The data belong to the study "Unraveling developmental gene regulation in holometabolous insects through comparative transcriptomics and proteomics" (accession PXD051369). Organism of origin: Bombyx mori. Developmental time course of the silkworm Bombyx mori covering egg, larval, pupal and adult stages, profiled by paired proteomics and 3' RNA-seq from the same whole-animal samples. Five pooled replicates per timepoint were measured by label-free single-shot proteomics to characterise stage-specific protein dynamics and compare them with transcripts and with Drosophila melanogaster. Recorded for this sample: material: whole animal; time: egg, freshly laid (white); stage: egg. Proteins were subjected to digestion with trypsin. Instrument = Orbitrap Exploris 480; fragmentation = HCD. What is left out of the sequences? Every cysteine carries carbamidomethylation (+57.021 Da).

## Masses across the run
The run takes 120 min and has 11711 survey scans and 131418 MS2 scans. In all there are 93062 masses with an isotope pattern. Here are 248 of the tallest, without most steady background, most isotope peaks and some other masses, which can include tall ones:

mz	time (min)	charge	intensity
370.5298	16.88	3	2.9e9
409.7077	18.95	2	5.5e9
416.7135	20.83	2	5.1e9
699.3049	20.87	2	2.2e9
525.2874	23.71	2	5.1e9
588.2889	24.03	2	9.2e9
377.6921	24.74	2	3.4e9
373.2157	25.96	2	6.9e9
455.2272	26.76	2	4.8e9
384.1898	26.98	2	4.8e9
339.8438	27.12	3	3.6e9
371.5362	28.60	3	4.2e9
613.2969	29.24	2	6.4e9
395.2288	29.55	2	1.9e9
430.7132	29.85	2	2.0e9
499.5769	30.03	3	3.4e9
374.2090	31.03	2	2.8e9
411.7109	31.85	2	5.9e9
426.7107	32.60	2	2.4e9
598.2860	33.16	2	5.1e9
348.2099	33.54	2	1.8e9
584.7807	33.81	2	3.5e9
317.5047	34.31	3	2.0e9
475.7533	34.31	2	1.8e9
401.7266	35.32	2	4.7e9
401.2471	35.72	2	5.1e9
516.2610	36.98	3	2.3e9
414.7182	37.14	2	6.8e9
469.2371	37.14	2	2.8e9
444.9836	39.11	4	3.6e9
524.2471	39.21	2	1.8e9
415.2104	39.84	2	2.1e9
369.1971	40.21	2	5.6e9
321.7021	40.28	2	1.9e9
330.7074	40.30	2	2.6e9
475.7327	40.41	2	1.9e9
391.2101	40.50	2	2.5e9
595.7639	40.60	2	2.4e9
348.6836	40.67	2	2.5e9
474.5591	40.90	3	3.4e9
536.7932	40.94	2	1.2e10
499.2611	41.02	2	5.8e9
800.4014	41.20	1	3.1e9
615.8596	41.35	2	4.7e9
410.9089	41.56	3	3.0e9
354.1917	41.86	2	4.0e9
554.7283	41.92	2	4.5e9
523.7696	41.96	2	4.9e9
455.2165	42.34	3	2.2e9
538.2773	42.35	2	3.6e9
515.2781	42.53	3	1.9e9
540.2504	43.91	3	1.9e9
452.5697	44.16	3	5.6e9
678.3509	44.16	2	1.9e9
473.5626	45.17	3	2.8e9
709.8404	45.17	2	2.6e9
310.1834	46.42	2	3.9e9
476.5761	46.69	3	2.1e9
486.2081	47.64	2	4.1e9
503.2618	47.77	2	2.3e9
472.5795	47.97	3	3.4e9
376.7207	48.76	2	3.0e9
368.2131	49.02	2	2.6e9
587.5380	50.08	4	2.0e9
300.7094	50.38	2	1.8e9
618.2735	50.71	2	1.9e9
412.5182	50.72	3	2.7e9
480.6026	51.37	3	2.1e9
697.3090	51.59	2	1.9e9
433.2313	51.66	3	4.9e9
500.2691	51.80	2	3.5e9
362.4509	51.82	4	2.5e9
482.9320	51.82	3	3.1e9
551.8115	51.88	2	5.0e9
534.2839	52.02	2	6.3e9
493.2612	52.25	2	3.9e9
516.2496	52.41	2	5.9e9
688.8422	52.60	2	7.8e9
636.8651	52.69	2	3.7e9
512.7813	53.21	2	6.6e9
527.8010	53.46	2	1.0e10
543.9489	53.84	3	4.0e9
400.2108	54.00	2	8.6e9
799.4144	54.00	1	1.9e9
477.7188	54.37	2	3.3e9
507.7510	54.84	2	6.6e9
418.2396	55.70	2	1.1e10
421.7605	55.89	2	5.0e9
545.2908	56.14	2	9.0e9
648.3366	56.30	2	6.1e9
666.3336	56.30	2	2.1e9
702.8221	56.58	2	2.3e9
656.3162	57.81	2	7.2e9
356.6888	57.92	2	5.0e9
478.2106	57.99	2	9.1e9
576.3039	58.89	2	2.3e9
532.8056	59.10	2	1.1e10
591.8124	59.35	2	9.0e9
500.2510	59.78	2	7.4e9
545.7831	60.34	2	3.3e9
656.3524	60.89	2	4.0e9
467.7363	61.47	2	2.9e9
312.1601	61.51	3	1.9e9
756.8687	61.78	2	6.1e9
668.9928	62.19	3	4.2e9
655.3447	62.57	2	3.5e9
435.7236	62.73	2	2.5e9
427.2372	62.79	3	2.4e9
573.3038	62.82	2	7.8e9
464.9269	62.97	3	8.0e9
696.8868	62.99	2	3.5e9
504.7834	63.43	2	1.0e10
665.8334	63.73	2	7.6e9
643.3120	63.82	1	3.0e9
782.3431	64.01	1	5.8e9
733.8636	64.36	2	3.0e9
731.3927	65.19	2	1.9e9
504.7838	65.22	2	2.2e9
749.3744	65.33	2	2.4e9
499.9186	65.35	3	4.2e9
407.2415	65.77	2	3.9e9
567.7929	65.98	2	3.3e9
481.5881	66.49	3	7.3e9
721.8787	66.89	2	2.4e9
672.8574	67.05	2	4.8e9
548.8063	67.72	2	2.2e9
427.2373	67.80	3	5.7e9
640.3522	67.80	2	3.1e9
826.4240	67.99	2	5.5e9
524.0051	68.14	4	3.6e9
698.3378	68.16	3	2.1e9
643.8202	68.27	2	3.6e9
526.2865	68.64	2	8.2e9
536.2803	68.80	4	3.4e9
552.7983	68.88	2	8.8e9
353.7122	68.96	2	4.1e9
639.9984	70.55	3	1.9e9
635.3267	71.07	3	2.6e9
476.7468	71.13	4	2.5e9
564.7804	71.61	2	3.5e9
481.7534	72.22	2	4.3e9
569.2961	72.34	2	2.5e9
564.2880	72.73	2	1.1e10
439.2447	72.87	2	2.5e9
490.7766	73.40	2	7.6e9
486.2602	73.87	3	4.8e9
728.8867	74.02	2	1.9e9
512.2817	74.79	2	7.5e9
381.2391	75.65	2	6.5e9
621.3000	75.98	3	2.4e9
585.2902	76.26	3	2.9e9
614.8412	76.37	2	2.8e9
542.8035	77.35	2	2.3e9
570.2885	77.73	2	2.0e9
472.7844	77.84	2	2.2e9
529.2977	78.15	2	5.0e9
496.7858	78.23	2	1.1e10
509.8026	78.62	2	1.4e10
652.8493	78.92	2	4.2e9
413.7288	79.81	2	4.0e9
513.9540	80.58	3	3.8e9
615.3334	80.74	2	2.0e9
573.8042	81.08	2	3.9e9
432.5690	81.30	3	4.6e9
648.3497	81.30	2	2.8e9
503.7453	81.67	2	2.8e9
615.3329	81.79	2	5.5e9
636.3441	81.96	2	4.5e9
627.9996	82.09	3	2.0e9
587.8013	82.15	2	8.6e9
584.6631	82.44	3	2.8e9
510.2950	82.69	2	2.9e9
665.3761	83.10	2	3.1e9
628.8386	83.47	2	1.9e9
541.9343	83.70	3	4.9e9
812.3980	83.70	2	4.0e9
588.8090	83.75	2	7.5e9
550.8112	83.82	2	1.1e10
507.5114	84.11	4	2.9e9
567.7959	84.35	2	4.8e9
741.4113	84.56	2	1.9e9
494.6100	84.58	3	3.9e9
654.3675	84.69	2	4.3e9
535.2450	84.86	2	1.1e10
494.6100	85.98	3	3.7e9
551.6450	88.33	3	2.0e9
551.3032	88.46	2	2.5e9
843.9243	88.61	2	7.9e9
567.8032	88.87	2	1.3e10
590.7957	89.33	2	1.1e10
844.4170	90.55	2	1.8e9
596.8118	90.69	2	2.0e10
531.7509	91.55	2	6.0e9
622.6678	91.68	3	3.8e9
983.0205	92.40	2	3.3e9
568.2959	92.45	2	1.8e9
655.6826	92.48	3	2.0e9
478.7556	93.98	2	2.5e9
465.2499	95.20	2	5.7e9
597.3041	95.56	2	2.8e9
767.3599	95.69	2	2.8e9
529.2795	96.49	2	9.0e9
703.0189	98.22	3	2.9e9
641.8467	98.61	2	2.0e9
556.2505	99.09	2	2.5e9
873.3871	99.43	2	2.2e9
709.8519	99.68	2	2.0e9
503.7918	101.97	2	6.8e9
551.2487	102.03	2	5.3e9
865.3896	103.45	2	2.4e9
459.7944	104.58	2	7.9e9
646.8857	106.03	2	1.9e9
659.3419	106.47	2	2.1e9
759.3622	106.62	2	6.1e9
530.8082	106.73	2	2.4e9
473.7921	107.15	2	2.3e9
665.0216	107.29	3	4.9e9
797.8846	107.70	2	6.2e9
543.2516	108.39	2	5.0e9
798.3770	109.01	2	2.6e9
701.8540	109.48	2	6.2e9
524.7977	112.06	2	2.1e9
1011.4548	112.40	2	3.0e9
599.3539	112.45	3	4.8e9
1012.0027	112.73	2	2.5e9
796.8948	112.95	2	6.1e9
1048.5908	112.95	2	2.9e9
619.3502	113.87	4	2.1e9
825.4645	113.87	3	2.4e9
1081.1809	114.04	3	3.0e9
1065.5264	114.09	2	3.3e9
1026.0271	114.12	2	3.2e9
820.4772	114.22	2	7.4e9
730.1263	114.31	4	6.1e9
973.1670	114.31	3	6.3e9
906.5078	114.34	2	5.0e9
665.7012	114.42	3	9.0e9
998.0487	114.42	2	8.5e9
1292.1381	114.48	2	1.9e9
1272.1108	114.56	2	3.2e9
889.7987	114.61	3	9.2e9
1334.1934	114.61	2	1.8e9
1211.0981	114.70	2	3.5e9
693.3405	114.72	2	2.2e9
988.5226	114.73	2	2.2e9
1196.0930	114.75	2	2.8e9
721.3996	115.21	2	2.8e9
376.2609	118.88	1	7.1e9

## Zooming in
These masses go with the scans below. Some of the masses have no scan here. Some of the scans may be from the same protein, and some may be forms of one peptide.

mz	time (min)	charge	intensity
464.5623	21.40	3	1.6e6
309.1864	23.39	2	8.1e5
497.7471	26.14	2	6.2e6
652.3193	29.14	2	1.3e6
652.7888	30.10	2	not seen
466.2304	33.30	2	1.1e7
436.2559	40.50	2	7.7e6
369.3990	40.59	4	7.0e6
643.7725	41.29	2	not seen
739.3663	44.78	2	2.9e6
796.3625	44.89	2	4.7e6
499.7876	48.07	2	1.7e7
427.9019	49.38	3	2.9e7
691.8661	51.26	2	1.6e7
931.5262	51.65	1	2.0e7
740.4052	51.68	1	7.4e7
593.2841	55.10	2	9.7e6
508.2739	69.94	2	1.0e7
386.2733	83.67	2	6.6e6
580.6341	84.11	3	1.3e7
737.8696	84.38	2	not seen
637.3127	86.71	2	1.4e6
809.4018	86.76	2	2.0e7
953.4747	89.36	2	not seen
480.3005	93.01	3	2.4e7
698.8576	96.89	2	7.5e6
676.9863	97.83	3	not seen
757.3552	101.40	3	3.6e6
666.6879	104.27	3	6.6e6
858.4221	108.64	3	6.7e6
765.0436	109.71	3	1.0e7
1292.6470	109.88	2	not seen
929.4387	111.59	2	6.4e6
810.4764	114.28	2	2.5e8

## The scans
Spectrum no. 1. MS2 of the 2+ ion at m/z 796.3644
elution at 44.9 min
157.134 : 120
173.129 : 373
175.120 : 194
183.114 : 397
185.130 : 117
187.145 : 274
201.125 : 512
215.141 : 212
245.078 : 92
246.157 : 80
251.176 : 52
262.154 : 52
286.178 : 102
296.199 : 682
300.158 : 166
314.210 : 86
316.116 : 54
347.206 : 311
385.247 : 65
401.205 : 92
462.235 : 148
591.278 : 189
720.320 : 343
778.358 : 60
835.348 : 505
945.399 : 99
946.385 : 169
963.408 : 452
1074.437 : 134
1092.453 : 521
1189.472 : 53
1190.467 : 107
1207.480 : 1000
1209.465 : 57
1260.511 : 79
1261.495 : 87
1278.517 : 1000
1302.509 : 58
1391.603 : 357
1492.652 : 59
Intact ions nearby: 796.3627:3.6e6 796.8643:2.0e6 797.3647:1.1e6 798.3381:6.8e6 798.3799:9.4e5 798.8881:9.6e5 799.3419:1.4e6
Interpretation: VTLADEQDEEDTAR
Confidence: 99%
Labelled peaks: y1 at 175.12 | y2 at 246.16 | y3 at 347.21 | y4 at 462.24 | y5 at 591.28 | y6 at 720.32 | y7 at 835.35 | y8 at 963.41 | y9 at 1092.45 | y10 at 1207.48 | y11 at 1278.52 | y12 at 1391.60 | y13 at 1492.65 | b2 at 201.13 | b3 at 314.21 | b4 at 385.25 | y8-H2O at 945.40 | y8-NH3 at 946.39 | y9-H2O at 1074.44 | y10-H2O at 1189.47 | y11-H2O at 1260.51 | y11-NH3 at 1261.50 | b2-H2O at 183.11 | b3-H2O at 296.20 | a2 at 173.13 | LA-CO internal at 157.13 | LA internal at 185.13 | TL-CO internal at 187.15 | TL internal at 215.14 | DE internal at 245.08 | TLA internal at 286.18 | LAD internal at 300.16 | ADE internal at 316.12 | TLAD internal at 401.21

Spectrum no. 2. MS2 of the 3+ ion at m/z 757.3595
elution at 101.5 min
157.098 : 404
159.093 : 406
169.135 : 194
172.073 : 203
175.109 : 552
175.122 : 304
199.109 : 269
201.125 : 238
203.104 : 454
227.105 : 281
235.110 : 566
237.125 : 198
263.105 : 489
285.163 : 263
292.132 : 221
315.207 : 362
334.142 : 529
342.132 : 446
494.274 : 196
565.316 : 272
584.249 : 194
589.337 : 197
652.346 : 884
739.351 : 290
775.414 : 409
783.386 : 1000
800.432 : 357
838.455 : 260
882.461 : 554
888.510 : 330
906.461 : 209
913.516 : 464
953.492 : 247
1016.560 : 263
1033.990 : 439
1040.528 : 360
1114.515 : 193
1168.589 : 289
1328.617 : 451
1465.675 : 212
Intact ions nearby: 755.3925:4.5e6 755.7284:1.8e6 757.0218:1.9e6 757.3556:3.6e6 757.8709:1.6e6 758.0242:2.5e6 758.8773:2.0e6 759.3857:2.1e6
Interpretation: TTPEDIFHCQSAVMSATFAR via the M+1 peak
Confidence: 99%
Labelled peaks: y1 at 175.12 | y4 at 494.27 | y5 at 565.32 | y6 at 652.35 | y7 at 783.39 | y8 at 882.46 | y9 at 953.49 | y10 at 1040.53 | y11 at 1168.59 | y12 at 1328.62 | y13 at 1465.68 | y18^2+ at 1033.99 | b2 at 203.10 | a2 at 175.11 | TP internal at 199.11 | PE internal at 227.11 | PED internal at 342.13 | PEDIFH internal at 739.35

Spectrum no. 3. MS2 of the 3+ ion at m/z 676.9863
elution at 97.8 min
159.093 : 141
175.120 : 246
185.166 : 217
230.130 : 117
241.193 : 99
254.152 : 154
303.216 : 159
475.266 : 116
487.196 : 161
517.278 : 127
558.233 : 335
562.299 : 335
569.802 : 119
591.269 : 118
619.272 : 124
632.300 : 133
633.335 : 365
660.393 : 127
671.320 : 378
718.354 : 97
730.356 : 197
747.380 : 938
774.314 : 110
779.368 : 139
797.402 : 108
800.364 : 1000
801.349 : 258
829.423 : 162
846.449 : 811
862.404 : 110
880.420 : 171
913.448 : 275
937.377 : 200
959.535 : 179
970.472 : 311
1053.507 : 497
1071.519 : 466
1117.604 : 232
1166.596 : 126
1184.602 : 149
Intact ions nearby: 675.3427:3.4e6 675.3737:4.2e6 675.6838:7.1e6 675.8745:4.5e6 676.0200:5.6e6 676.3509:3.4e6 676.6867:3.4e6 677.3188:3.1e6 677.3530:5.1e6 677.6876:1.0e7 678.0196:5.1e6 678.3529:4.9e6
Interpretation: DAHATDYYVLTFDGDVAR
Confidence: 90%
Labelled peaks: y1 at 175.12 | y5 at 517.28 | y6 at 632.30 | y7 at 779.37 | y8 at 880.42 | b7 at 774.31 | b8 at 937.38 | y8-H2O at 862.40 | y16-NH3^2+ at 913.45 | precursor-NH3^3+ at 671.32

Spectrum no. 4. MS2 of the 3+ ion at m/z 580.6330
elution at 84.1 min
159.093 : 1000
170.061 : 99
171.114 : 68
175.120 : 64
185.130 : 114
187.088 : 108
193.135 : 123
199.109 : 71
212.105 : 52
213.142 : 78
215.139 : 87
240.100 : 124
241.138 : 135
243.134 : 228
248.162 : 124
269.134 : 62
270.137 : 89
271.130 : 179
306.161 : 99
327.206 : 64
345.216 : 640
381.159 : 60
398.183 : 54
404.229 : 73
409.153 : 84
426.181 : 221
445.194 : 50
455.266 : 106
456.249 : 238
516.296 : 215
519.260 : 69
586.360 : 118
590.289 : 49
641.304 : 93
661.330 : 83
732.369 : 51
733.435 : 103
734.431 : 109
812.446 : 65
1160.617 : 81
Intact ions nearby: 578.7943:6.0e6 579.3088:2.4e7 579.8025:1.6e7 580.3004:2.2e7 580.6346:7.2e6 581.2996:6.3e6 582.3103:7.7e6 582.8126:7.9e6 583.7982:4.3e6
Interpretation: WSPAHPALFAAADAASR via the M+1 peak
Confidence: 90%
Labelled peaks: y1 at 175.12 | y4 at 404.23 | y5 at 519.26 | y6 at 590.29 | y7 at 661.33 | y8 at 732.37 | y12 at 1160.62 | PAH internal at 306.16 | Imm-W at 159.09

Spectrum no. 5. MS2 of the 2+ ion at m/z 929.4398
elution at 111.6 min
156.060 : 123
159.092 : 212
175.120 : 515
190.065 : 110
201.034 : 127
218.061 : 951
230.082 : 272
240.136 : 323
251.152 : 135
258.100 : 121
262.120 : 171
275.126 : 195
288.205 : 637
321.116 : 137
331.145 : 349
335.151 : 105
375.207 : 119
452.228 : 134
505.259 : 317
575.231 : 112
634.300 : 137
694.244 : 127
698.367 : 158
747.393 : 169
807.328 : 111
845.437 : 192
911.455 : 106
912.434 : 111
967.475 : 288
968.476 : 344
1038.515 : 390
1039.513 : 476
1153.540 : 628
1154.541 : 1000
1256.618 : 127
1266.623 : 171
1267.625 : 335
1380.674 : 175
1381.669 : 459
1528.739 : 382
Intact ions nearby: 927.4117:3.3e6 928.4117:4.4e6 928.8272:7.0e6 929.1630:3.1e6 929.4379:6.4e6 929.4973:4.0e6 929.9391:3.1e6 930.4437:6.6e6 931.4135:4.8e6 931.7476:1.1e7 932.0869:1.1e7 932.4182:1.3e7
Interpretation: GCIFNIDAGYLEGLCR
Confidence: 99%
Labelled peaks: y1 at 175.12 | y2 at 335.15 | y4 at 505.26 | y5 at 634.30 | y6 at 747.39 | y8 at 967.48 | y9 at 1038.52 | y10 at 1153.54 | y11 at 1266.62 | y12 at 1380.67 | b2 at 218.06 | b3 at 331.15 | b5-NH3 at 575.23 | a2 at 190.07 | IFN internal at 375.21 | y8 13C at 968.48 | y9 13C at 1039.51

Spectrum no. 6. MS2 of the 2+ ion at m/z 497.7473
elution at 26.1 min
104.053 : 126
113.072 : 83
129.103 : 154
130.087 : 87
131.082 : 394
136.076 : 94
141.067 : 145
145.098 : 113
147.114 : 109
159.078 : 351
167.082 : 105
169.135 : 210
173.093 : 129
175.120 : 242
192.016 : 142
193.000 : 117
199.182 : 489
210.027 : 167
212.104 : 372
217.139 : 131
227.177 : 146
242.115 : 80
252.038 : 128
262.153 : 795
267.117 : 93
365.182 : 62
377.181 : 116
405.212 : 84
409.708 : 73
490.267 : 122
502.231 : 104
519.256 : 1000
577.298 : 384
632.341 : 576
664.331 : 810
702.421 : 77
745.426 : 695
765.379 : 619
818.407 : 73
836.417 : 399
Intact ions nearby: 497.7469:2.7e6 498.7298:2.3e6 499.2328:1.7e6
Interpretation: ASATSSLDSR
Confidence: 99%
Labelled peaks: y1 at 175.12 | y2 at 262.15 | y3 at 377.18 | y4 at 490.27 | y5 at 577.30 | y6 at 664.33 | y7 at 765.38 | y8 at 836.42 | b2 at 159.08 | y8-H2O at 818.41 | y8-H2O^2+ at 409.71 | b2-H2O at 141.07 | b3-H2O at 212.10 | a2 at 131.08 | AT-CO internal at 145.10 | AT internal at 173.09

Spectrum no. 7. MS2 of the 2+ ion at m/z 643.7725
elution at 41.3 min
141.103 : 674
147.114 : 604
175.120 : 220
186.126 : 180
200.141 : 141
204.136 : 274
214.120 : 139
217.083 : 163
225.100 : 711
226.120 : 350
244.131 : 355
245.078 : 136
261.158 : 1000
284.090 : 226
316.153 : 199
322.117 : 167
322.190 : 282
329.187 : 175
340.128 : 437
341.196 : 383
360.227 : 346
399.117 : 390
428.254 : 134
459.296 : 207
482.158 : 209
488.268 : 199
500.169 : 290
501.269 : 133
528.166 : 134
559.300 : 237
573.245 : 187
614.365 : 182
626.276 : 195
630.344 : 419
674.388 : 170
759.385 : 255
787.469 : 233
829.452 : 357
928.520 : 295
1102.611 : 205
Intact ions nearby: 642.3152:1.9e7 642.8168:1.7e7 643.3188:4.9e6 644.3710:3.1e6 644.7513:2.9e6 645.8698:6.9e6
Interpretation: [-17.0265]-QGDDEEAAFHGK
Confidence: 99%
Labelled peaks: y1 at 147.11 | y2 at 204.14 | y3 at 341.20 | y4 at 488.27 | y5 at 559.30 | y6 at 630.34 | y7 at 759.39 | b3 at 284.09 | b4 at 399.12 | b5 at 528.17 | y2-H2O at 186.13 | a5 at 500.17

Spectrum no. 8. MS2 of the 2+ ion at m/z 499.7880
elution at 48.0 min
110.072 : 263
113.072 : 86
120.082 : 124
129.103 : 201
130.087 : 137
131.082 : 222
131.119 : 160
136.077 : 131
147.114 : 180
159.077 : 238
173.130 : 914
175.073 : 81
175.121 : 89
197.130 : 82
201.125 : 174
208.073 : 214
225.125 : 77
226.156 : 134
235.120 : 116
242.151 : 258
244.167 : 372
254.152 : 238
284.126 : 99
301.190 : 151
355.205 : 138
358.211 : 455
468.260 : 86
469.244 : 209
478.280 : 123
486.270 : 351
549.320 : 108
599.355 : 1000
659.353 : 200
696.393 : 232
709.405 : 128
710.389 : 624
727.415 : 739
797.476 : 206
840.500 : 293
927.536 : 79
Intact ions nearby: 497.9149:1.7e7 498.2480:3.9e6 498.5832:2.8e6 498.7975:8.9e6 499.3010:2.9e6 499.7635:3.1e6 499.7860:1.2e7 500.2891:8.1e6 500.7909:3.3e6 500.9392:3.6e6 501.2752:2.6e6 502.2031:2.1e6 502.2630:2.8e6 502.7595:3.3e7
Interpretation: ASLQLQGGPK
Confidence: 99%
Labelled peaks: y1 at 147.11 | y2 at 244.17 | y3 at 301.19 | y4 at 358.21 | y5 at 486.27 | y6 at 599.36 | y7 at 727.42 | y8 at 840.50 | y9 at 927.54 | b2 at 159.08 | y1-H2O at 129.10 | y1-NH3 at 130.09 | y2-H2O at 226.16 | y5-NH3 at 469.24 | y7-NH3 at 710.39 | b3-H2O at 254.15 | a2 at 131.08 | SL-CO internal at 173.13 | SL internal at 201.13 | LQ internal at 242.15

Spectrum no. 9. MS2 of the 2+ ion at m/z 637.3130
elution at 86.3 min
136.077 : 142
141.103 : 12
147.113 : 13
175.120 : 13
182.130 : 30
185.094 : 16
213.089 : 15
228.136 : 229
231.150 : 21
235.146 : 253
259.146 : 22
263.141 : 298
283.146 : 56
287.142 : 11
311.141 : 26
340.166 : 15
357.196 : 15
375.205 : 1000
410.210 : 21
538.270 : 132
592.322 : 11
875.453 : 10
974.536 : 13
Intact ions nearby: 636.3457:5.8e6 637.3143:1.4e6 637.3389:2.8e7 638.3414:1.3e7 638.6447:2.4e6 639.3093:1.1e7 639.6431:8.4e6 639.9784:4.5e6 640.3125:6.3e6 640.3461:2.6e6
Interpretation: DPLQYEAFYK
Confidence: 60%
Not ruled out: none of these (40%)
Labelled peaks: y1 at 147.11 | b2 at 213.09 | a2 at 185.09 | Imm-Y at 136.08

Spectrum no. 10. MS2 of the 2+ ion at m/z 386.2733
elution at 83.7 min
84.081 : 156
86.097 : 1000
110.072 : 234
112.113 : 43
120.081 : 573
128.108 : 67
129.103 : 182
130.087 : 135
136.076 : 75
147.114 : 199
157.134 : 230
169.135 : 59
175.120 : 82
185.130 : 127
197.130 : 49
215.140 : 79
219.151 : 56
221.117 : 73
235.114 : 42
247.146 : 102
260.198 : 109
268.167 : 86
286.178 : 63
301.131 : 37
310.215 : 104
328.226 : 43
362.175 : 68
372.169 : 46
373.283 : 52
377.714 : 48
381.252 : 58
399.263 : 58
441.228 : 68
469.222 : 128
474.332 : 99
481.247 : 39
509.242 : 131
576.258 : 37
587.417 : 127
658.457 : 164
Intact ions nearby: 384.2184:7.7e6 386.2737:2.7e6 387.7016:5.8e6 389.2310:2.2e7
Interpretation: LAITLIK
Confidence: 99%
Labelled peaks: y1 at 147.11 | y2 at 260.20 | y3 at 373.28 | y4 at 474.33 | y5 at 587.42 | y6 at 658.46 | b2 at 185.13 | b4 at 399.26 | y1-H2O at 129.10 | y1-NH3 at 130.09 | b4-H2O at 381.25 | a2 at 157.13 | IT-H2O internal at 197.13 | IT internal at 215.14 | AIT-H2O internal at 268.17 | AIT internal at 286.18 | ITL-H2O internal at 310.22 | ITL internal at 328.23 | Imm-K-NH3 at 84.08 | Imm-L/I at 86.10

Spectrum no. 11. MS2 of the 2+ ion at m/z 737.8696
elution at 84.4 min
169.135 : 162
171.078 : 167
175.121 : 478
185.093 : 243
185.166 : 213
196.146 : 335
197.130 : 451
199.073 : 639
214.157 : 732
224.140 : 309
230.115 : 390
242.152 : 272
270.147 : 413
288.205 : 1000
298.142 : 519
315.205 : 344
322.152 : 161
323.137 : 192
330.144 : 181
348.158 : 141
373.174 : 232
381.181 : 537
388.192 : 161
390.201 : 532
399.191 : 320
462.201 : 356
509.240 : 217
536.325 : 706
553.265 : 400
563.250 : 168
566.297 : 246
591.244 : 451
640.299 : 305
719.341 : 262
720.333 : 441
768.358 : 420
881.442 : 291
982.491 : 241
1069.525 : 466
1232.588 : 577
Interpretation: QLYSTLSDYDIR via the M+1 peak
Confidence: 99%
Labelled peaks: y1 at 175.12 | y2 at 288.21 | y4 at 566.30 | y6 at 768.36 | y7 at 881.44 | y8 at 982.49 | y9 at 1069.53 | y10 at 1232.59 | b2 at 242.15 | b2-H2O at 224.14 | b3-NH3 at 388.19 | a2 at 214.16

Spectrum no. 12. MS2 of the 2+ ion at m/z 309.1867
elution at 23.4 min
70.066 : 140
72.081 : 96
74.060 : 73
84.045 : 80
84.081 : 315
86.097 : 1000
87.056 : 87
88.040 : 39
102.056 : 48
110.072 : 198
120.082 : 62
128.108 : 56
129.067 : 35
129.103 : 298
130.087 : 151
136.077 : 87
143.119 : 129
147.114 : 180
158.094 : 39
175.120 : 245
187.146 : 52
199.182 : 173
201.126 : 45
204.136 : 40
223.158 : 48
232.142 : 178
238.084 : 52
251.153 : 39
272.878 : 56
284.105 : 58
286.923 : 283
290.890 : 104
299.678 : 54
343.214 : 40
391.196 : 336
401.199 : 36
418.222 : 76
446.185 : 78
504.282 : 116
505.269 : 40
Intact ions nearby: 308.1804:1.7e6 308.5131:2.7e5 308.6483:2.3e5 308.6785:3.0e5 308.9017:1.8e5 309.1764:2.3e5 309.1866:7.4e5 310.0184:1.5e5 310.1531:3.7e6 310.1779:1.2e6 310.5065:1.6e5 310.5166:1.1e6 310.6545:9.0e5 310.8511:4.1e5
Interpretation: not identified

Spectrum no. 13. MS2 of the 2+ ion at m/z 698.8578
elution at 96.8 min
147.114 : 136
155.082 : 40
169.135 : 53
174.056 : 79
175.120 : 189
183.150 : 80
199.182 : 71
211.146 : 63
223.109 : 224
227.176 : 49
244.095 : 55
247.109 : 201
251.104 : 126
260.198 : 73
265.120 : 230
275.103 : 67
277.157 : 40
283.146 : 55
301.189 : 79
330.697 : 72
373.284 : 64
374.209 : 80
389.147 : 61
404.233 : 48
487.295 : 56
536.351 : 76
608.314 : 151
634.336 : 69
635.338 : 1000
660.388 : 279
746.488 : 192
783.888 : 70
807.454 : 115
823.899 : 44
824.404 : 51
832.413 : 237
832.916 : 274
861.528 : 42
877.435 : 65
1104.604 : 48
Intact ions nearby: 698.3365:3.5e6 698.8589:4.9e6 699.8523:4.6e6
Interpretation: EYNEDPIYLLK
Confidence: 99%
Labelled peaks: y1 at 147.11 | y2 at 260.20 | y3 at 373.28 | y4 at 536.35 | y6 at 746.49 | y9 at 1104.60 | y10^2+ at 634.34 | b2-H2O at 275.10 | b3-H2O at 389.15 | a2 at 265.12 | PIY internal at 374.21 | PIYL internal at 487.30

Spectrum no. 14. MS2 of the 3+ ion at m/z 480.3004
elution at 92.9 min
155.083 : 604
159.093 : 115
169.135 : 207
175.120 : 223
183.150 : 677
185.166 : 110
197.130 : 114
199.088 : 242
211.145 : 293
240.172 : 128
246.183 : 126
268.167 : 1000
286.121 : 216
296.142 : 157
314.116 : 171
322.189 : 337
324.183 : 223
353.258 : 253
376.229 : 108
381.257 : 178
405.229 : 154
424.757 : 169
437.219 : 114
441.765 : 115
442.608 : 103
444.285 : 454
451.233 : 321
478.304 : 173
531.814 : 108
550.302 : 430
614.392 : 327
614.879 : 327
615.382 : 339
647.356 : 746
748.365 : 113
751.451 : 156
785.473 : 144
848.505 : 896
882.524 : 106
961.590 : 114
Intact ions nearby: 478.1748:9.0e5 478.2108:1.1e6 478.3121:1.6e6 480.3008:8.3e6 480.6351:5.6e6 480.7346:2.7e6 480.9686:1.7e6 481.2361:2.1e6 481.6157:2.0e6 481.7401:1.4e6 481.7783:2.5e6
Interpretation: LPPGILPHGLPTVK
Confidence: 99%
Labelled peaks: y2 at 246.18 | y4 at 444.29 | y6 at 614.39 | y7 at 751.45 | y7^2+ at 376.23 | y8 at 848.51 | y8^2+ at 424.76 | y9 at 961.59 | y12^2+ at 614.88 | y13^3+ at 442.61 | b2 at 211.15 | b5 at 478.30 | b9 at 882.52 | b9^2+ at 441.77 | a2 at 183.15 | PGI internal at 268.17 | LPHG internal at 405.23 | y12^2+ 13C at 615.38

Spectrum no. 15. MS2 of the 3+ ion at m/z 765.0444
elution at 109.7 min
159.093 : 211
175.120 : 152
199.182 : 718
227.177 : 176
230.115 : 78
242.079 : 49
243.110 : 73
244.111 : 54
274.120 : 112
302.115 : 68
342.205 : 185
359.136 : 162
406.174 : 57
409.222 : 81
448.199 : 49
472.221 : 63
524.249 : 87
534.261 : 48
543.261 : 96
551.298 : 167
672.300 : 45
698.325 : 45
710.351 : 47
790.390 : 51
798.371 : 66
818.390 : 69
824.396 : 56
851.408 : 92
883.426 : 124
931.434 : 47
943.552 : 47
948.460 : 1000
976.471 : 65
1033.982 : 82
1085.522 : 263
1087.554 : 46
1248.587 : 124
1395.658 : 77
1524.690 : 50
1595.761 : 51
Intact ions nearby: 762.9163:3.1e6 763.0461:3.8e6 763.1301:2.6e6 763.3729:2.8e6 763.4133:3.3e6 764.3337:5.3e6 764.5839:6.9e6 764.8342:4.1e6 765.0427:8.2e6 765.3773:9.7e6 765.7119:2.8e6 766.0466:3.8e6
Interpretation: LIDWGLAEFYHPGQDYNVR
Confidence: 99%
Labelled peaks: y1 at 175.12 | y4 at 551.30 | y7 at 851.41 | y8 at 948.46 | y9 at 1085.52 | y9^2+ at 543.26 | y10 at 1248.59 | y11 at 1395.66 | y11^2+ at 698.33 | y12 at 1524.69 | y13^2+ at 798.37 | y15^2+ at 883.43 | y16^2+ at 976.47 | y17^2+ at 1033.98 | b2 at 227.18 | b3 at 342.21 | y8-NH3 at 931.43 | a2 at 199.18 | WG internal at 244.11 | DW-CO internal at 274.12 | DW internal at 302.12 | DWG internal at 359.14 | FYH internal at 448.20 | IDWG internal at 472.22 | Imm-W at 159.09

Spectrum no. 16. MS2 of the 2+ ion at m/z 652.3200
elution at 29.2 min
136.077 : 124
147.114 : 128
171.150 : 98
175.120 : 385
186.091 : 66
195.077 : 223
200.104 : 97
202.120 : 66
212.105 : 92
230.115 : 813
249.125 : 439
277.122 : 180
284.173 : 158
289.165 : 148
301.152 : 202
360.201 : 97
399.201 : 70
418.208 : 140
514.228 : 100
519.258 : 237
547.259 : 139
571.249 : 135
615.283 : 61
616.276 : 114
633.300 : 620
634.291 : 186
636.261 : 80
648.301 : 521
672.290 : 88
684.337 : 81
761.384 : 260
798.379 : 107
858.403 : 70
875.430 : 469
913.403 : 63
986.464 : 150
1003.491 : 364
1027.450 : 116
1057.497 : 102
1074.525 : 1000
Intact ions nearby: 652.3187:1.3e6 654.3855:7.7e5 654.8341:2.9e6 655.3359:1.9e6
Interpretation: TQAQNLTEENR
Confidence: 99%
Labelled peaks: y1 at 175.12 | y2 at 289.17 | y3 at 418.21 | y5 at 648.30 | y6 at 761.38 | y7 at 875.43 | y8 at 1003.49 | y9 at 1074.53 | b2 at 230.12 | b3 at 301.15 | y7-NH3 at 858.40 | y8-NH3 at 986.46 | y9-NH3 at 1057.50 | b2-H2O at 212.11 | a2 at 202.12 | QA internal at 200.10

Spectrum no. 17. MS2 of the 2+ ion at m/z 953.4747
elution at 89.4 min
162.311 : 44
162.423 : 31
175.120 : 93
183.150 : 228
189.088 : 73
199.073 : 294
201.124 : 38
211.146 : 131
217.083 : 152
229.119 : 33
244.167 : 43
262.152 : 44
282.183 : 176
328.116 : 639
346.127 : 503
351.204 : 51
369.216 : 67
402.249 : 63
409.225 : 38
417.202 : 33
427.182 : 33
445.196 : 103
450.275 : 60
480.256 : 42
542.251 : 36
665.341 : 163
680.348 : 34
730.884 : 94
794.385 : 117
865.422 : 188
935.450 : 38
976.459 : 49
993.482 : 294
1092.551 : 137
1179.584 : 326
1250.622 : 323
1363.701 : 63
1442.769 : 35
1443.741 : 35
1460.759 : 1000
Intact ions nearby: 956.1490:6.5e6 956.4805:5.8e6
Interpretation: DTEVPIASVQAEGGAAFSR via the M+1 peak
Confidence: 99%
Labelled peaks: y1 at 175.12 | y2 at 262.15 | y3 at 409.23 | y4 at 480.26 | y7 at 665.34 | y8 at 794.39 | y9 at 865.42 | y10 at 993.48 | y11 at 1092.55 | y12 at 1179.58 | y13 at 1250.62 | y14 at 1363.70 | y15 at 1460.76 | y15^2+ at 730.88 | b2 at 217.08 | b3 at 346.13 | b4 at 445.20 | b5 at 542.25 | y10-NH3 at 976.46 | y15-NH3 at 1443.74 | b2-H2O at 199.07 | b3-H2O at 328.12 | b4-H2O at 427.18 | a2 at 189.09 | a4 at 417.20 | PI-CO internal at 183.15 | EV-CO internal at 201.12 | PI internal at 211.15 | EV internal at 229.12 | PIA internal at 282.18 | PIAS internal at 369.22

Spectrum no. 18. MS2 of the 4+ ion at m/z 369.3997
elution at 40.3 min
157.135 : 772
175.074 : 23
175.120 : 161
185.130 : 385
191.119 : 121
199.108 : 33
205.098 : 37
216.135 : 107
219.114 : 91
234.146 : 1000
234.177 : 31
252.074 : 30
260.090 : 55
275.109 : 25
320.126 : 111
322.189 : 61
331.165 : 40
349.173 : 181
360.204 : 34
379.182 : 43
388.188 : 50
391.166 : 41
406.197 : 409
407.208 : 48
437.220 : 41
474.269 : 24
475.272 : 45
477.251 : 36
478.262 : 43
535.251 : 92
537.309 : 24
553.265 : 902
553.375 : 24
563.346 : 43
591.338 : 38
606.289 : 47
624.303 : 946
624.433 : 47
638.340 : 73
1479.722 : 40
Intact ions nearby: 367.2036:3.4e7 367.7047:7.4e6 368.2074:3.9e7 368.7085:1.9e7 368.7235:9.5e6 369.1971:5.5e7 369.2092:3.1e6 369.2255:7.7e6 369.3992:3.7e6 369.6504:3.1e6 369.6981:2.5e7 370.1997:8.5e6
Interpretation: no peptide assigned

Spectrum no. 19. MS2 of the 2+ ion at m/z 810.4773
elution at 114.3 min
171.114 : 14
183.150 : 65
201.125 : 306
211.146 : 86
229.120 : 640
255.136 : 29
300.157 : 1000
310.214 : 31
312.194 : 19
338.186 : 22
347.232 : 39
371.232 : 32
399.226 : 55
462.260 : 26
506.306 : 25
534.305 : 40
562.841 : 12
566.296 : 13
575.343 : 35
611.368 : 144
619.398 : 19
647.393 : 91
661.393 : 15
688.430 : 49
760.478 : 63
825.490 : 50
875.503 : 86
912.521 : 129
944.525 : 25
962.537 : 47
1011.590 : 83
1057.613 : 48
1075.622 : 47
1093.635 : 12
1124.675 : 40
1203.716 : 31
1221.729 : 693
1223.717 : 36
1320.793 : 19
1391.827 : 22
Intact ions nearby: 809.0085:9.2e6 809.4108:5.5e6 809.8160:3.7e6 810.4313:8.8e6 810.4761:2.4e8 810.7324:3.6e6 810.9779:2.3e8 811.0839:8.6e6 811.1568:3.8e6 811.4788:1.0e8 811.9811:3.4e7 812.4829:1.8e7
Interpretation: DIAVPLVSHLIDSLK
Confidence: 75%
Not ruled out: none of these (25%)
Labelled peaks: y3 at 347.23 | y4 at 462.26 | y5 at 575.34 | y6 at 688.43 | y7 at 825.49 | y8 at 912.52 | y9 at 1011.59 | y10 at 1124.68 | y10^2+ at 562.84 | y11 at 1221.73 | y11^2+ at 611.37 | y12 at 1320.79 | y13 at 1391.83 | b2 at 229.12 | b3 at 300.16 | b4 at 399.23 | y11-H2O at 1203.72 | a2 at 201.13 | a4 at 371.23 | AV internal at 171.11 | PL-CO internal at 183.15 | PL internal at 211.15 | VPL internal at 310.21 | SHL internal at 338.19 | PLVSH internal at 534.31 | PLVSHL internal at 647.39

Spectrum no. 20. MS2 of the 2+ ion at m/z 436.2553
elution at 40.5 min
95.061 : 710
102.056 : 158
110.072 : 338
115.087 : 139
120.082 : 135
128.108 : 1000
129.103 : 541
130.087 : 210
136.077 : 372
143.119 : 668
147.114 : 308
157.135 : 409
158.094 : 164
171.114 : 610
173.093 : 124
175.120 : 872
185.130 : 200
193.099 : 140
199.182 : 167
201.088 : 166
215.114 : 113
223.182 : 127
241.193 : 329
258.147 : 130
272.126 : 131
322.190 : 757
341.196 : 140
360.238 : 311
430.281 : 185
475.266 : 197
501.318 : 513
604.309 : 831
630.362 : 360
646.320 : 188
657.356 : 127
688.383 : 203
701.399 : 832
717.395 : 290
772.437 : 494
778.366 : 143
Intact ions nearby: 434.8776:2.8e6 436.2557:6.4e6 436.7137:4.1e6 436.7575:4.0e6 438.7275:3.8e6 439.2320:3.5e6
Interpretation: VAAEAALAR
Confidence: 99%
Labelled peaks: y1 at 175.12 | y4 at 430.28 | y5 at 501.32 | y6 at 630.36 | y7 at 701.40 | y8 at 772.44 | b2 at 171.11 | y1-NH3 at 158.09 | a2 at 143.12 | AAE internal at 272.13 | Imm-E at 102.06

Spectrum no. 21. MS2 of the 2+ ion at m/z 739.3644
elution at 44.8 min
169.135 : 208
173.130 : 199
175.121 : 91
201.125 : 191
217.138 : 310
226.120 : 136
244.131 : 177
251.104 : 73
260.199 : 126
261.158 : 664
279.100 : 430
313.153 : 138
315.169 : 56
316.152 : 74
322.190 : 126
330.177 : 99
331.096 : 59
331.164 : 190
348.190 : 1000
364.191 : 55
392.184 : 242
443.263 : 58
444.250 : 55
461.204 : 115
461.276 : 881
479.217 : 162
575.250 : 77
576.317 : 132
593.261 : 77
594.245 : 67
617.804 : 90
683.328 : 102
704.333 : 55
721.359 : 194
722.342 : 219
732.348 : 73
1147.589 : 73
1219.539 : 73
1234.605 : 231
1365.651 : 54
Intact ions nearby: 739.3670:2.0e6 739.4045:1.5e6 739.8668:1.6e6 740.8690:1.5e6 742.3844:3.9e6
Interpretation: unidentified

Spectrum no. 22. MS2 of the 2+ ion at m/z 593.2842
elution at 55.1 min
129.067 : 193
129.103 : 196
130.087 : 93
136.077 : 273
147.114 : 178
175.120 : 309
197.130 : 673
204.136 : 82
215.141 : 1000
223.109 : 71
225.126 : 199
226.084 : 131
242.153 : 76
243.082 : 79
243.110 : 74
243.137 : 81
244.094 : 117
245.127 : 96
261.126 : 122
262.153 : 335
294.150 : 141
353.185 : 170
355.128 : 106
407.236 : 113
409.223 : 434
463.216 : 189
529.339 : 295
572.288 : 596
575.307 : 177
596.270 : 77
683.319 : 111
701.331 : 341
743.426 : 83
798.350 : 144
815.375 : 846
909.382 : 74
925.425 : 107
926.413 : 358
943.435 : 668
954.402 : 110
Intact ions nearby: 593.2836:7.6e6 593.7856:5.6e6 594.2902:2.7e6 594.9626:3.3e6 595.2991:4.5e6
Interpretation: EIQNEYFSR
Confidence: 99%
Labelled peaks: y1 at 175.12 | y2 at 262.15 | y3 at 409.22 | y4 at 572.29 | y5 at 701.33 | y6 at 815.38 | y7 at 943.44 | b2 at 243.14 | y2-NH3 at 245.13 | y5-H2O at 683.32 | y6-NH3 at 798.35 | y7-H2O at 925.43 | y7-NH3 at 926.41 | y7-H2O^2+ at 463.22 | b2-H2O at 225.13 | b3-H2O at 353.19 | b5-H2O at 596.27 | a2 at 215.14 | NE-H2O internal at 226.08 | IQ internal at 242.15 | QN internal at 243.11 | NE internal at 244.09 | Imm-Y at 136.08

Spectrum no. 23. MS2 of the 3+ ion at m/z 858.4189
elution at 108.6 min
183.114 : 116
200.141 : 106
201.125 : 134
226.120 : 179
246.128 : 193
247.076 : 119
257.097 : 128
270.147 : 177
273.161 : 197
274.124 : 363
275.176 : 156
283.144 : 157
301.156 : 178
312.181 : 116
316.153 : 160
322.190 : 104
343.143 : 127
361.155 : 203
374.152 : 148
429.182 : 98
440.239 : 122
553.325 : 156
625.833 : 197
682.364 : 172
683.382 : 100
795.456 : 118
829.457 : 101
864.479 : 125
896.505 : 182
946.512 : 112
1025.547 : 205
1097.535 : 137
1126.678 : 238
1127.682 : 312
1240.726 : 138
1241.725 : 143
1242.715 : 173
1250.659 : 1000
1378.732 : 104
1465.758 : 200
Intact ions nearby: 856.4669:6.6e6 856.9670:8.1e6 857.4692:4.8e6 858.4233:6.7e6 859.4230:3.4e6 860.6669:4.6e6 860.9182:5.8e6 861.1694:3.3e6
Interpretation: LCSWSLDMLSQPQETLELQHR via the M+2 peak
Confidence: 98%
Labelled peaks: y2 at 312.18 | y3 at 440.24 | y4 at 553.33 | y5 at 682.36 | y6 at 795.46 | y7 at 896.51 | y8 at 1025.55 | y10 at 1250.66 | y10^2+ at 625.83 | y11 at 1378.73 | y12 at 1465.76 | b2 at 274.12 | b3 at 361.16 | y18-NH3^2+ at 1097.54 | b3-H2O at 343.14 | a2 at 246.13 | SL-H2O internal at 183.11 | SL internal at 201.13 | QP internal at 226.12 | DM internal at 247.08 | SLD internal at 316.15

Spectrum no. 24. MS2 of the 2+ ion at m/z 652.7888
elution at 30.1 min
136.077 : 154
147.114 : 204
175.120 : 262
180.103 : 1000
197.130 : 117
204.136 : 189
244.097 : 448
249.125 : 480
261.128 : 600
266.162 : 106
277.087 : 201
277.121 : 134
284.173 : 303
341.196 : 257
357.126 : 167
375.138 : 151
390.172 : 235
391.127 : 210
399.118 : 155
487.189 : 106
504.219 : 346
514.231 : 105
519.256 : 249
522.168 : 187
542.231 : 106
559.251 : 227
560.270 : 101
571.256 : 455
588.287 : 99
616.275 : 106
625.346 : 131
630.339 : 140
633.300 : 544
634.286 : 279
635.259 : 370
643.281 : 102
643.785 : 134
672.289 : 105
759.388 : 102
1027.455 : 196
Interpretation: QGDDEEAAFHGK via the M+1 peak
Confidence: 85%
Not ruled out: none of these (15%)
Labelled peaks: y1 at 147.11 | y2 at 204.14 | y3 at 341.20 | y6 at 630.34 | y7 at 759.39 | b4-NH3 at 399.12 | precursor-H2O^2+ at 643.28 | precursor-H2O^2+ 13C at 643.79

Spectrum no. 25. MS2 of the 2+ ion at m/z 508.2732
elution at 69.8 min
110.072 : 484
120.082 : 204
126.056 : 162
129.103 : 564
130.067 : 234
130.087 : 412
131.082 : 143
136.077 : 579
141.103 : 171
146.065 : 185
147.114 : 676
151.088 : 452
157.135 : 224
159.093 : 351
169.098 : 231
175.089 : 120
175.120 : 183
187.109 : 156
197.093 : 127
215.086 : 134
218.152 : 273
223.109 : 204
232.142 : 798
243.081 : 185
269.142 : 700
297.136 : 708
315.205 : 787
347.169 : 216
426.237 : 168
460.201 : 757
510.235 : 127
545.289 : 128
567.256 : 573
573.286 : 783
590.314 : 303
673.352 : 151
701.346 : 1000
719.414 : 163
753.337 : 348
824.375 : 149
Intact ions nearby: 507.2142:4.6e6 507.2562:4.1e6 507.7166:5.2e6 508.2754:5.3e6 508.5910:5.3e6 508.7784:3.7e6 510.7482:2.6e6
Interpretation: unidentified

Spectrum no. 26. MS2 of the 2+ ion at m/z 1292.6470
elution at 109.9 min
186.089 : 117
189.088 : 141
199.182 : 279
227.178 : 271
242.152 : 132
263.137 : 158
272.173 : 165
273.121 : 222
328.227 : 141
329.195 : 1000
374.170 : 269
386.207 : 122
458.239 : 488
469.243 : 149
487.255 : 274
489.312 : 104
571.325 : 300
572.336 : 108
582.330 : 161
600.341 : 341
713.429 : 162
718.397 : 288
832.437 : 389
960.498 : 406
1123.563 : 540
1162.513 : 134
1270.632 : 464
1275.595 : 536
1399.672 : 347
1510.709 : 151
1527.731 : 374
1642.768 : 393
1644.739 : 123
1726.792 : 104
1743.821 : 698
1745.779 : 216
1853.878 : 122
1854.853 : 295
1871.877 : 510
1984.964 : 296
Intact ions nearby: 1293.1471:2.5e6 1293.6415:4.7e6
Interpretation: LITSGQLQTDQEFYQNFIEGPR
Confidence: 99%
Labelled peaks: y2 at 272.17 | y3 at 329.20 | y4 at 458.24 | y5 at 571.33 | y6 at 718.40 | y7 at 832.44 | y8 at 960.50 | y9 at 1123.56 | y10 at 1270.63 | y11 at 1399.67 | y12 at 1527.73 | y13 at 1642.77 | y14 at 1743.82 | y15 at 1871.88 | y16 at 1984.96 | b2 at 227.18 | b3 at 328.23 | b6 at 600.34 | b7 at 713.43 | y12-NH3 at 1510.71 | y14-NH3 at 1726.79 | y15-H2O at 1853.88 | y15-NH3 at 1854.85 | b6-H2O at 582.33 | a2 at 199.18 | GQ internal at 186.09 | TS internal at 189.09 | QL internal at 242.15 | SGQ internal at 273.12 | TSGQ internal at 374.17 | SGQL internal at 386.21

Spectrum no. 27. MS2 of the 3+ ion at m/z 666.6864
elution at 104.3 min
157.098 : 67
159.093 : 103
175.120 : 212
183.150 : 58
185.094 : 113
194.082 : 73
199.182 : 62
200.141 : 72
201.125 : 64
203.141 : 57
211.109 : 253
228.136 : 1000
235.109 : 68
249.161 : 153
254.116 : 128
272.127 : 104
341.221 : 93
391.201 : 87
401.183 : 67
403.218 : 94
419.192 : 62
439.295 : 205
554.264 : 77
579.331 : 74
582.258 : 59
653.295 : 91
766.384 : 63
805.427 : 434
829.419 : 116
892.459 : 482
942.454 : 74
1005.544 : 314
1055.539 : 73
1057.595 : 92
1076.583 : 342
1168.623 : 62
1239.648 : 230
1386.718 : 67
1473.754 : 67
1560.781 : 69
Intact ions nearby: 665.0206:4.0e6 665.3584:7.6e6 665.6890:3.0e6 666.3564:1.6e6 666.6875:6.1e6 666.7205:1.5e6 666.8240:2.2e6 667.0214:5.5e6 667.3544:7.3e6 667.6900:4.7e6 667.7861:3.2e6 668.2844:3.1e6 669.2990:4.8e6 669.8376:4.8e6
Interpretation: VQLPSSFYALSPEEFKR
Confidence: 99%
Labelled peaks: y1 at 175.12 | y4 at 579.33 | y6 at 805.43 | y6^2+ at 403.22 | y7 at 892.46 | y8 at 1005.54 | y9 at 1076.58 | y10 at 1239.65 | y11 at 1386.72 | y12 at 1473.75 | y13 at 1560.78 | y14^2+ at 829.42 | b2 at 228.14 | b3 at 341.22 | b2-NH3 at 211.11 | a2 at 200.14 | PS-CO internal at 157.10 | PS internal at 185.09 | LS internal at 201.13 | SF internal at 235.11 | PSS-H2O internal at 254.12 | PSS internal at 272.13 | PSSF internal at 419.19 | PSSFY internal at 582.26 | PSSFYA internal at 653.30

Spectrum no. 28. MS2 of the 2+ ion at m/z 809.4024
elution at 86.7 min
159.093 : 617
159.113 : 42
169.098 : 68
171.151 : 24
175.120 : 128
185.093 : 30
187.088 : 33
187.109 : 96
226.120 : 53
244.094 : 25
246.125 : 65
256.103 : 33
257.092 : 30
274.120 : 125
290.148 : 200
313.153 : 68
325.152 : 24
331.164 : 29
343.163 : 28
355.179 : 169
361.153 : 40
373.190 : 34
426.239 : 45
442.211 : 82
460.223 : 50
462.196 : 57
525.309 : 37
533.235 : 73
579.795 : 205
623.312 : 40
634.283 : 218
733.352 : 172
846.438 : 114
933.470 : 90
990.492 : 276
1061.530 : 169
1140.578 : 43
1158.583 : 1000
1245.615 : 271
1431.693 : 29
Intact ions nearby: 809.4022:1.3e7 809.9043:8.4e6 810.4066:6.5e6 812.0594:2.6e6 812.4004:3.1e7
Interpretation: VSWSPAGSLVTAGDDR
Confidence: 99%
Labelled peaks: y1 at 175.12 | y2 at 290.15 | y4 at 462.20 | y5 at 533.24 | y6 at 634.28 | y7 at 733.35 | y8 at 846.44 | y9 at 933.47 | y10 at 990.49 | y11 at 1061.53 | y12 at 1158.58 | y12^2+ at 579.80 | y13 at 1245.62 | y13^2+ at 623.31 | y14 at 1431.69 | b2 at 187.11 | b3 at 373.19 | b4 at 460.22 | y12-H2O at 1140.58 | b2-H2O at 169.10 | b3-H2O at 355.18 | b4-H2O at 442.21 | a2 at 159.11 | SP internal at 185.09 | PAG internal at 226.12 | AGD internal at 244.09 | SW-CO internal at 246.13 | SW internal at 274.12 | SPAG internal at 313.15 | SWS internal at 361.15 | PAGSL internal at 426.24 | PAGSLV internal at 525.31 | Imm-W at 159.09

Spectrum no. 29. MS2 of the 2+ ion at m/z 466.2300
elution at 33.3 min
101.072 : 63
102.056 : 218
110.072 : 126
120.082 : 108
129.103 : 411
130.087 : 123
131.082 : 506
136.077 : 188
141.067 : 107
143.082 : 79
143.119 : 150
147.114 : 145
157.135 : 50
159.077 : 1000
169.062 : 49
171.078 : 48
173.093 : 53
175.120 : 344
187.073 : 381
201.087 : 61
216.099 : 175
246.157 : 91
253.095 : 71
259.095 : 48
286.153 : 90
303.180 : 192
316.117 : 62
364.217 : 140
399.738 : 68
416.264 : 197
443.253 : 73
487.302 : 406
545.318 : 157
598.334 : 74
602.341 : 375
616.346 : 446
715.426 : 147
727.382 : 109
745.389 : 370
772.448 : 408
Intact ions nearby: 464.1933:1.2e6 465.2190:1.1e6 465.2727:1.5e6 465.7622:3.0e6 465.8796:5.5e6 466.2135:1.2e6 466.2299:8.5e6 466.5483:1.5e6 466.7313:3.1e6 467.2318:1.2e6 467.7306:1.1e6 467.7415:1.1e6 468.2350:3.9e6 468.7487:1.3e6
Interpretation: DAEEALQR
Confidence: 99%
Labelled peaks: y1 at 175.12 | y2 at 303.18 | y3 at 416.26 | y4 at 487.30 | y5 at 616.35 | y6 at 745.39 | b2 at 187.07 | b3 at 316.12 | y2-NH3 at 286.15 | y5-H2O at 598.33 | y6-H2O at 727.38 | b2-H2O at 169.06 | a2 at 159.08 | AE-CO internal at 173.09 | AE internal at 201.09 | EE internal at 259.10 | Imm-Q at 101.07 | Imm-E at 102.06

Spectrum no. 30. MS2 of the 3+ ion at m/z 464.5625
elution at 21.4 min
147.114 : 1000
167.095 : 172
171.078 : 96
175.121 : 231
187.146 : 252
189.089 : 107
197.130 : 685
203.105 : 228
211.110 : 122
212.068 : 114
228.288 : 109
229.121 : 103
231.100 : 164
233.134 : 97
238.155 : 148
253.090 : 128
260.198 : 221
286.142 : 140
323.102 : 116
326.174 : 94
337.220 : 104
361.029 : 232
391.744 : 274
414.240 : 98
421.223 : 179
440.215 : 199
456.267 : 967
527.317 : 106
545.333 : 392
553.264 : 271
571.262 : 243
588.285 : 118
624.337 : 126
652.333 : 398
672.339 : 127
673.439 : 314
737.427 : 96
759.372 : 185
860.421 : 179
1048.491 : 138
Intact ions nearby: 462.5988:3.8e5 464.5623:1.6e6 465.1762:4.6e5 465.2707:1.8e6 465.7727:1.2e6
Interpretation: LTESTTSSHDSVK
Confidence: 90%
Labelled peaks: y1 at 147.11 | y6 at 672.34 | y7 at 759.37 | y8 at 860.42 | b2-H2O at 197.13 | b3-H2O at 326.17 | a2 at 187.15

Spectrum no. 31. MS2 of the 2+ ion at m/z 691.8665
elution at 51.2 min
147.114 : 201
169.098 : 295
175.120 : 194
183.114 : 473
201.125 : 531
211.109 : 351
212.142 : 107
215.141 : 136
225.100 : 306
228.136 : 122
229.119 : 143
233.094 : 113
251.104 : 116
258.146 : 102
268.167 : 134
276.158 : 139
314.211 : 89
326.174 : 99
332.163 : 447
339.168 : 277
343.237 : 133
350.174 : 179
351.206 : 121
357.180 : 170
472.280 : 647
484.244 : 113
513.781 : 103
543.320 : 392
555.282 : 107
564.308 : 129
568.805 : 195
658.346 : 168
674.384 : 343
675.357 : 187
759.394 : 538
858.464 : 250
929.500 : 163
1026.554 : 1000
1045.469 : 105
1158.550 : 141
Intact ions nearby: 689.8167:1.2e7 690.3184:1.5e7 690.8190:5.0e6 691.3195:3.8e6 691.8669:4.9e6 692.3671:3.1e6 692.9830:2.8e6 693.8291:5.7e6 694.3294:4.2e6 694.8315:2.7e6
Interpretation: EVQPAVTDAPVEK
Confidence: 99%
Labelled peaks: y1 at 147.11 | y2 at 276.16 | y4 at 472.28 | y5 at 543.32 | y6 at 658.35 | y7 at 759.39 | y8 at 858.46 | y9 at 929.50 | y10 at 1026.55 | y10^2+ at 513.78 | b2 at 229.12 | b3 at 357.18 | y2-H2O at 258.15 | y11-H2O^2+ at 568.81 | b2-H2O at 211.11 | b3-H2O at 339.17 | a2 at 201.13 | PA internal at 169.10 | VQ internal at 228.14 | PAV internal at 268.17 | PVE internal at 326.17 | PAVTD internal at 484.24 | PAVTDA internal at 555.28

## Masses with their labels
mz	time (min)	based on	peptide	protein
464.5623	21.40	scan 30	LTESTTSSHDSVK	UBX domain-containing protein (A0A8R2CA10)
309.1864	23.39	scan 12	unlabelled	-
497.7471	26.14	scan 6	ASATSSLDSR	Cytoplasmic dynein 1 intermediate chain (A0A8R2R0D1)
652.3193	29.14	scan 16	TQAQNLTEENR	Heat shock protein 75 kDa, mitochondrial (H9U397)
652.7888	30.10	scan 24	QGDDEEAAFHGK via the M+1 peak	Cytoplasmic dynein 1 intermediate chain (A0A8R2R0D1)
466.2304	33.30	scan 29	DAEEALQR	Cytoplasmic dynein 1 intermediate chain (A0A8R2R0D1)
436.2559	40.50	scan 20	VAAEAALAR	UBX domain-containing protein (A0A8R2CA10)
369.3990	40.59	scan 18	unlabelled	-
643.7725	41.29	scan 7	[-17.0265]-QGDDEEAAFHGK	Cytoplasmic dynein 1 intermediate chain (A0A8R2R0D1)
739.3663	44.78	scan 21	unlabelled	-
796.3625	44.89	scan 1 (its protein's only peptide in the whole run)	VTLADEQDEEDTAR	Major facilitator superfamily (MFS) profile domain-containing protein (A0A8R2AUR7) (rests on one peptide)
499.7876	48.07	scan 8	ASLQLQGGPK	Cytoplasmic dynein 1 intermediate chain (A0A8R2R0D1)
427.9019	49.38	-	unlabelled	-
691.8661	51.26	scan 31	EVQPAVTDAPVEK	Cytoplasmic dynein 1 intermediate chain (A0A8R2R0D1)
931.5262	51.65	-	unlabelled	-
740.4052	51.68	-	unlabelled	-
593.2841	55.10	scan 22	EIQNEYFSR	Cystinosin homolog (A0A8R2C8Z8)
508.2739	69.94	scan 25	unlabelled	-
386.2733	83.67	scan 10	LAITLIK	Cystinosin homolog (A0A8R2C8Z8)
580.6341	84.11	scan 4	WSPAHPALFAAADAASR via the M+1 peak	Cytoplasmic dynein 1 intermediate chain (A0A8R2R0D1)
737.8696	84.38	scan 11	QLYSTLSDYDIR via the M+1 peak	Casein kinase II subunit alpha (A0A8R2C7Z9)
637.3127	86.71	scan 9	DPLQYEAFYK (uncertain)	Heat shock protein 75 kDa, mitochondrial (H9U397), if the peptide is right
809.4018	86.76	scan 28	VSWSPAGSLVTAGDDR	Cytoplasmic dynein 1 intermediate chain (A0A8R2R0D1)
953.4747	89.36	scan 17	DTEVPIASVQAEGGAAFSR via the M+1 peak	Cytoplasmic dynein 1 intermediate chain (A0A8R2R0D1)
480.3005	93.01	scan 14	LPPGILPHGLPTVK	Cytoplasmic dynein 1 intermediate chain (A0A8R2R0D1)
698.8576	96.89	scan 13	EYNEDPIYLLK	Ubiquitin thioesterase (A0A8R1WIY5)
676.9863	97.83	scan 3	DAHATDYYVLTFDGDVAR	Cytoplasmic dynein 1 intermediate chain (A0A8R2R0D1)
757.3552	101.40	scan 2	TTPEDIFHCQSAVMSATFAR via the M+1 peak	Cytoplasmic dynein 1 intermediate chain (A0A8R2R0D1)
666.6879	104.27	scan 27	VQLPSSFYALSPEEFKR	UBX domain-containing protein (A0A8R2CA10)
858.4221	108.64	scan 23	LCSWSLDMLSQPQETLELQHR via the M+2 peak	Cytoplasmic dynein 1 intermediate chain (A0A8R2R0D1)
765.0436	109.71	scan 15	LIDWGLAEFYHPGQDYNVR	Casein kinase II subunit alpha (A0A8R2C7Z9)
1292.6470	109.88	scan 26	LITSGQLQTDQEFYQNFIEGPR	Ubiquitin thioesterase (A0A8R1WIY5)
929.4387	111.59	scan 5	GCIFNIDAGYLEGLCR	V-type proton ATPase subunit (Q1HPX1)
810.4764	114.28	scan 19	DIAVPLVSHLIDSLK (uncertain)	-

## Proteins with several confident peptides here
- Scans 2, 3, 4, 6, 7, 8, 14, 17, 23, 24, 28, 29 and 31: 12 peptides of Cytoplasmic dynein 1 intermediate chain (101741734, A0A8R2R0D1). These scans cover residues 33-50, 96-105, 145-201, 333-352, 417-437, 542-558 and 567-601 of its 660 residues.
- Scans 10 and 22: 2 peptides of Cystinosin homolog (A0A8R2C8Z8). These scans cover residues 220-228 and 309-315 of its 438 residues.
- Scans 11 and 15: 2 peptides of Casein kinase II subunit alpha (692502, A0A8R2C7Z9). These scans cover residues 151-162 and 201-219 of its 381 residues.
- Scans 13 and 26: 2 peptides of Ubiquitin thioesterase (A0A8R1WIY5). These scans cover residues 56-66 and 181-202 of its 275 residues.
- Scans 20, 27 and 30: 3 peptides of UBX domain-containing protein (A0A8R2CA10). These scans cover residues 27-39, 56-64 and 288-304 of its 443 residues.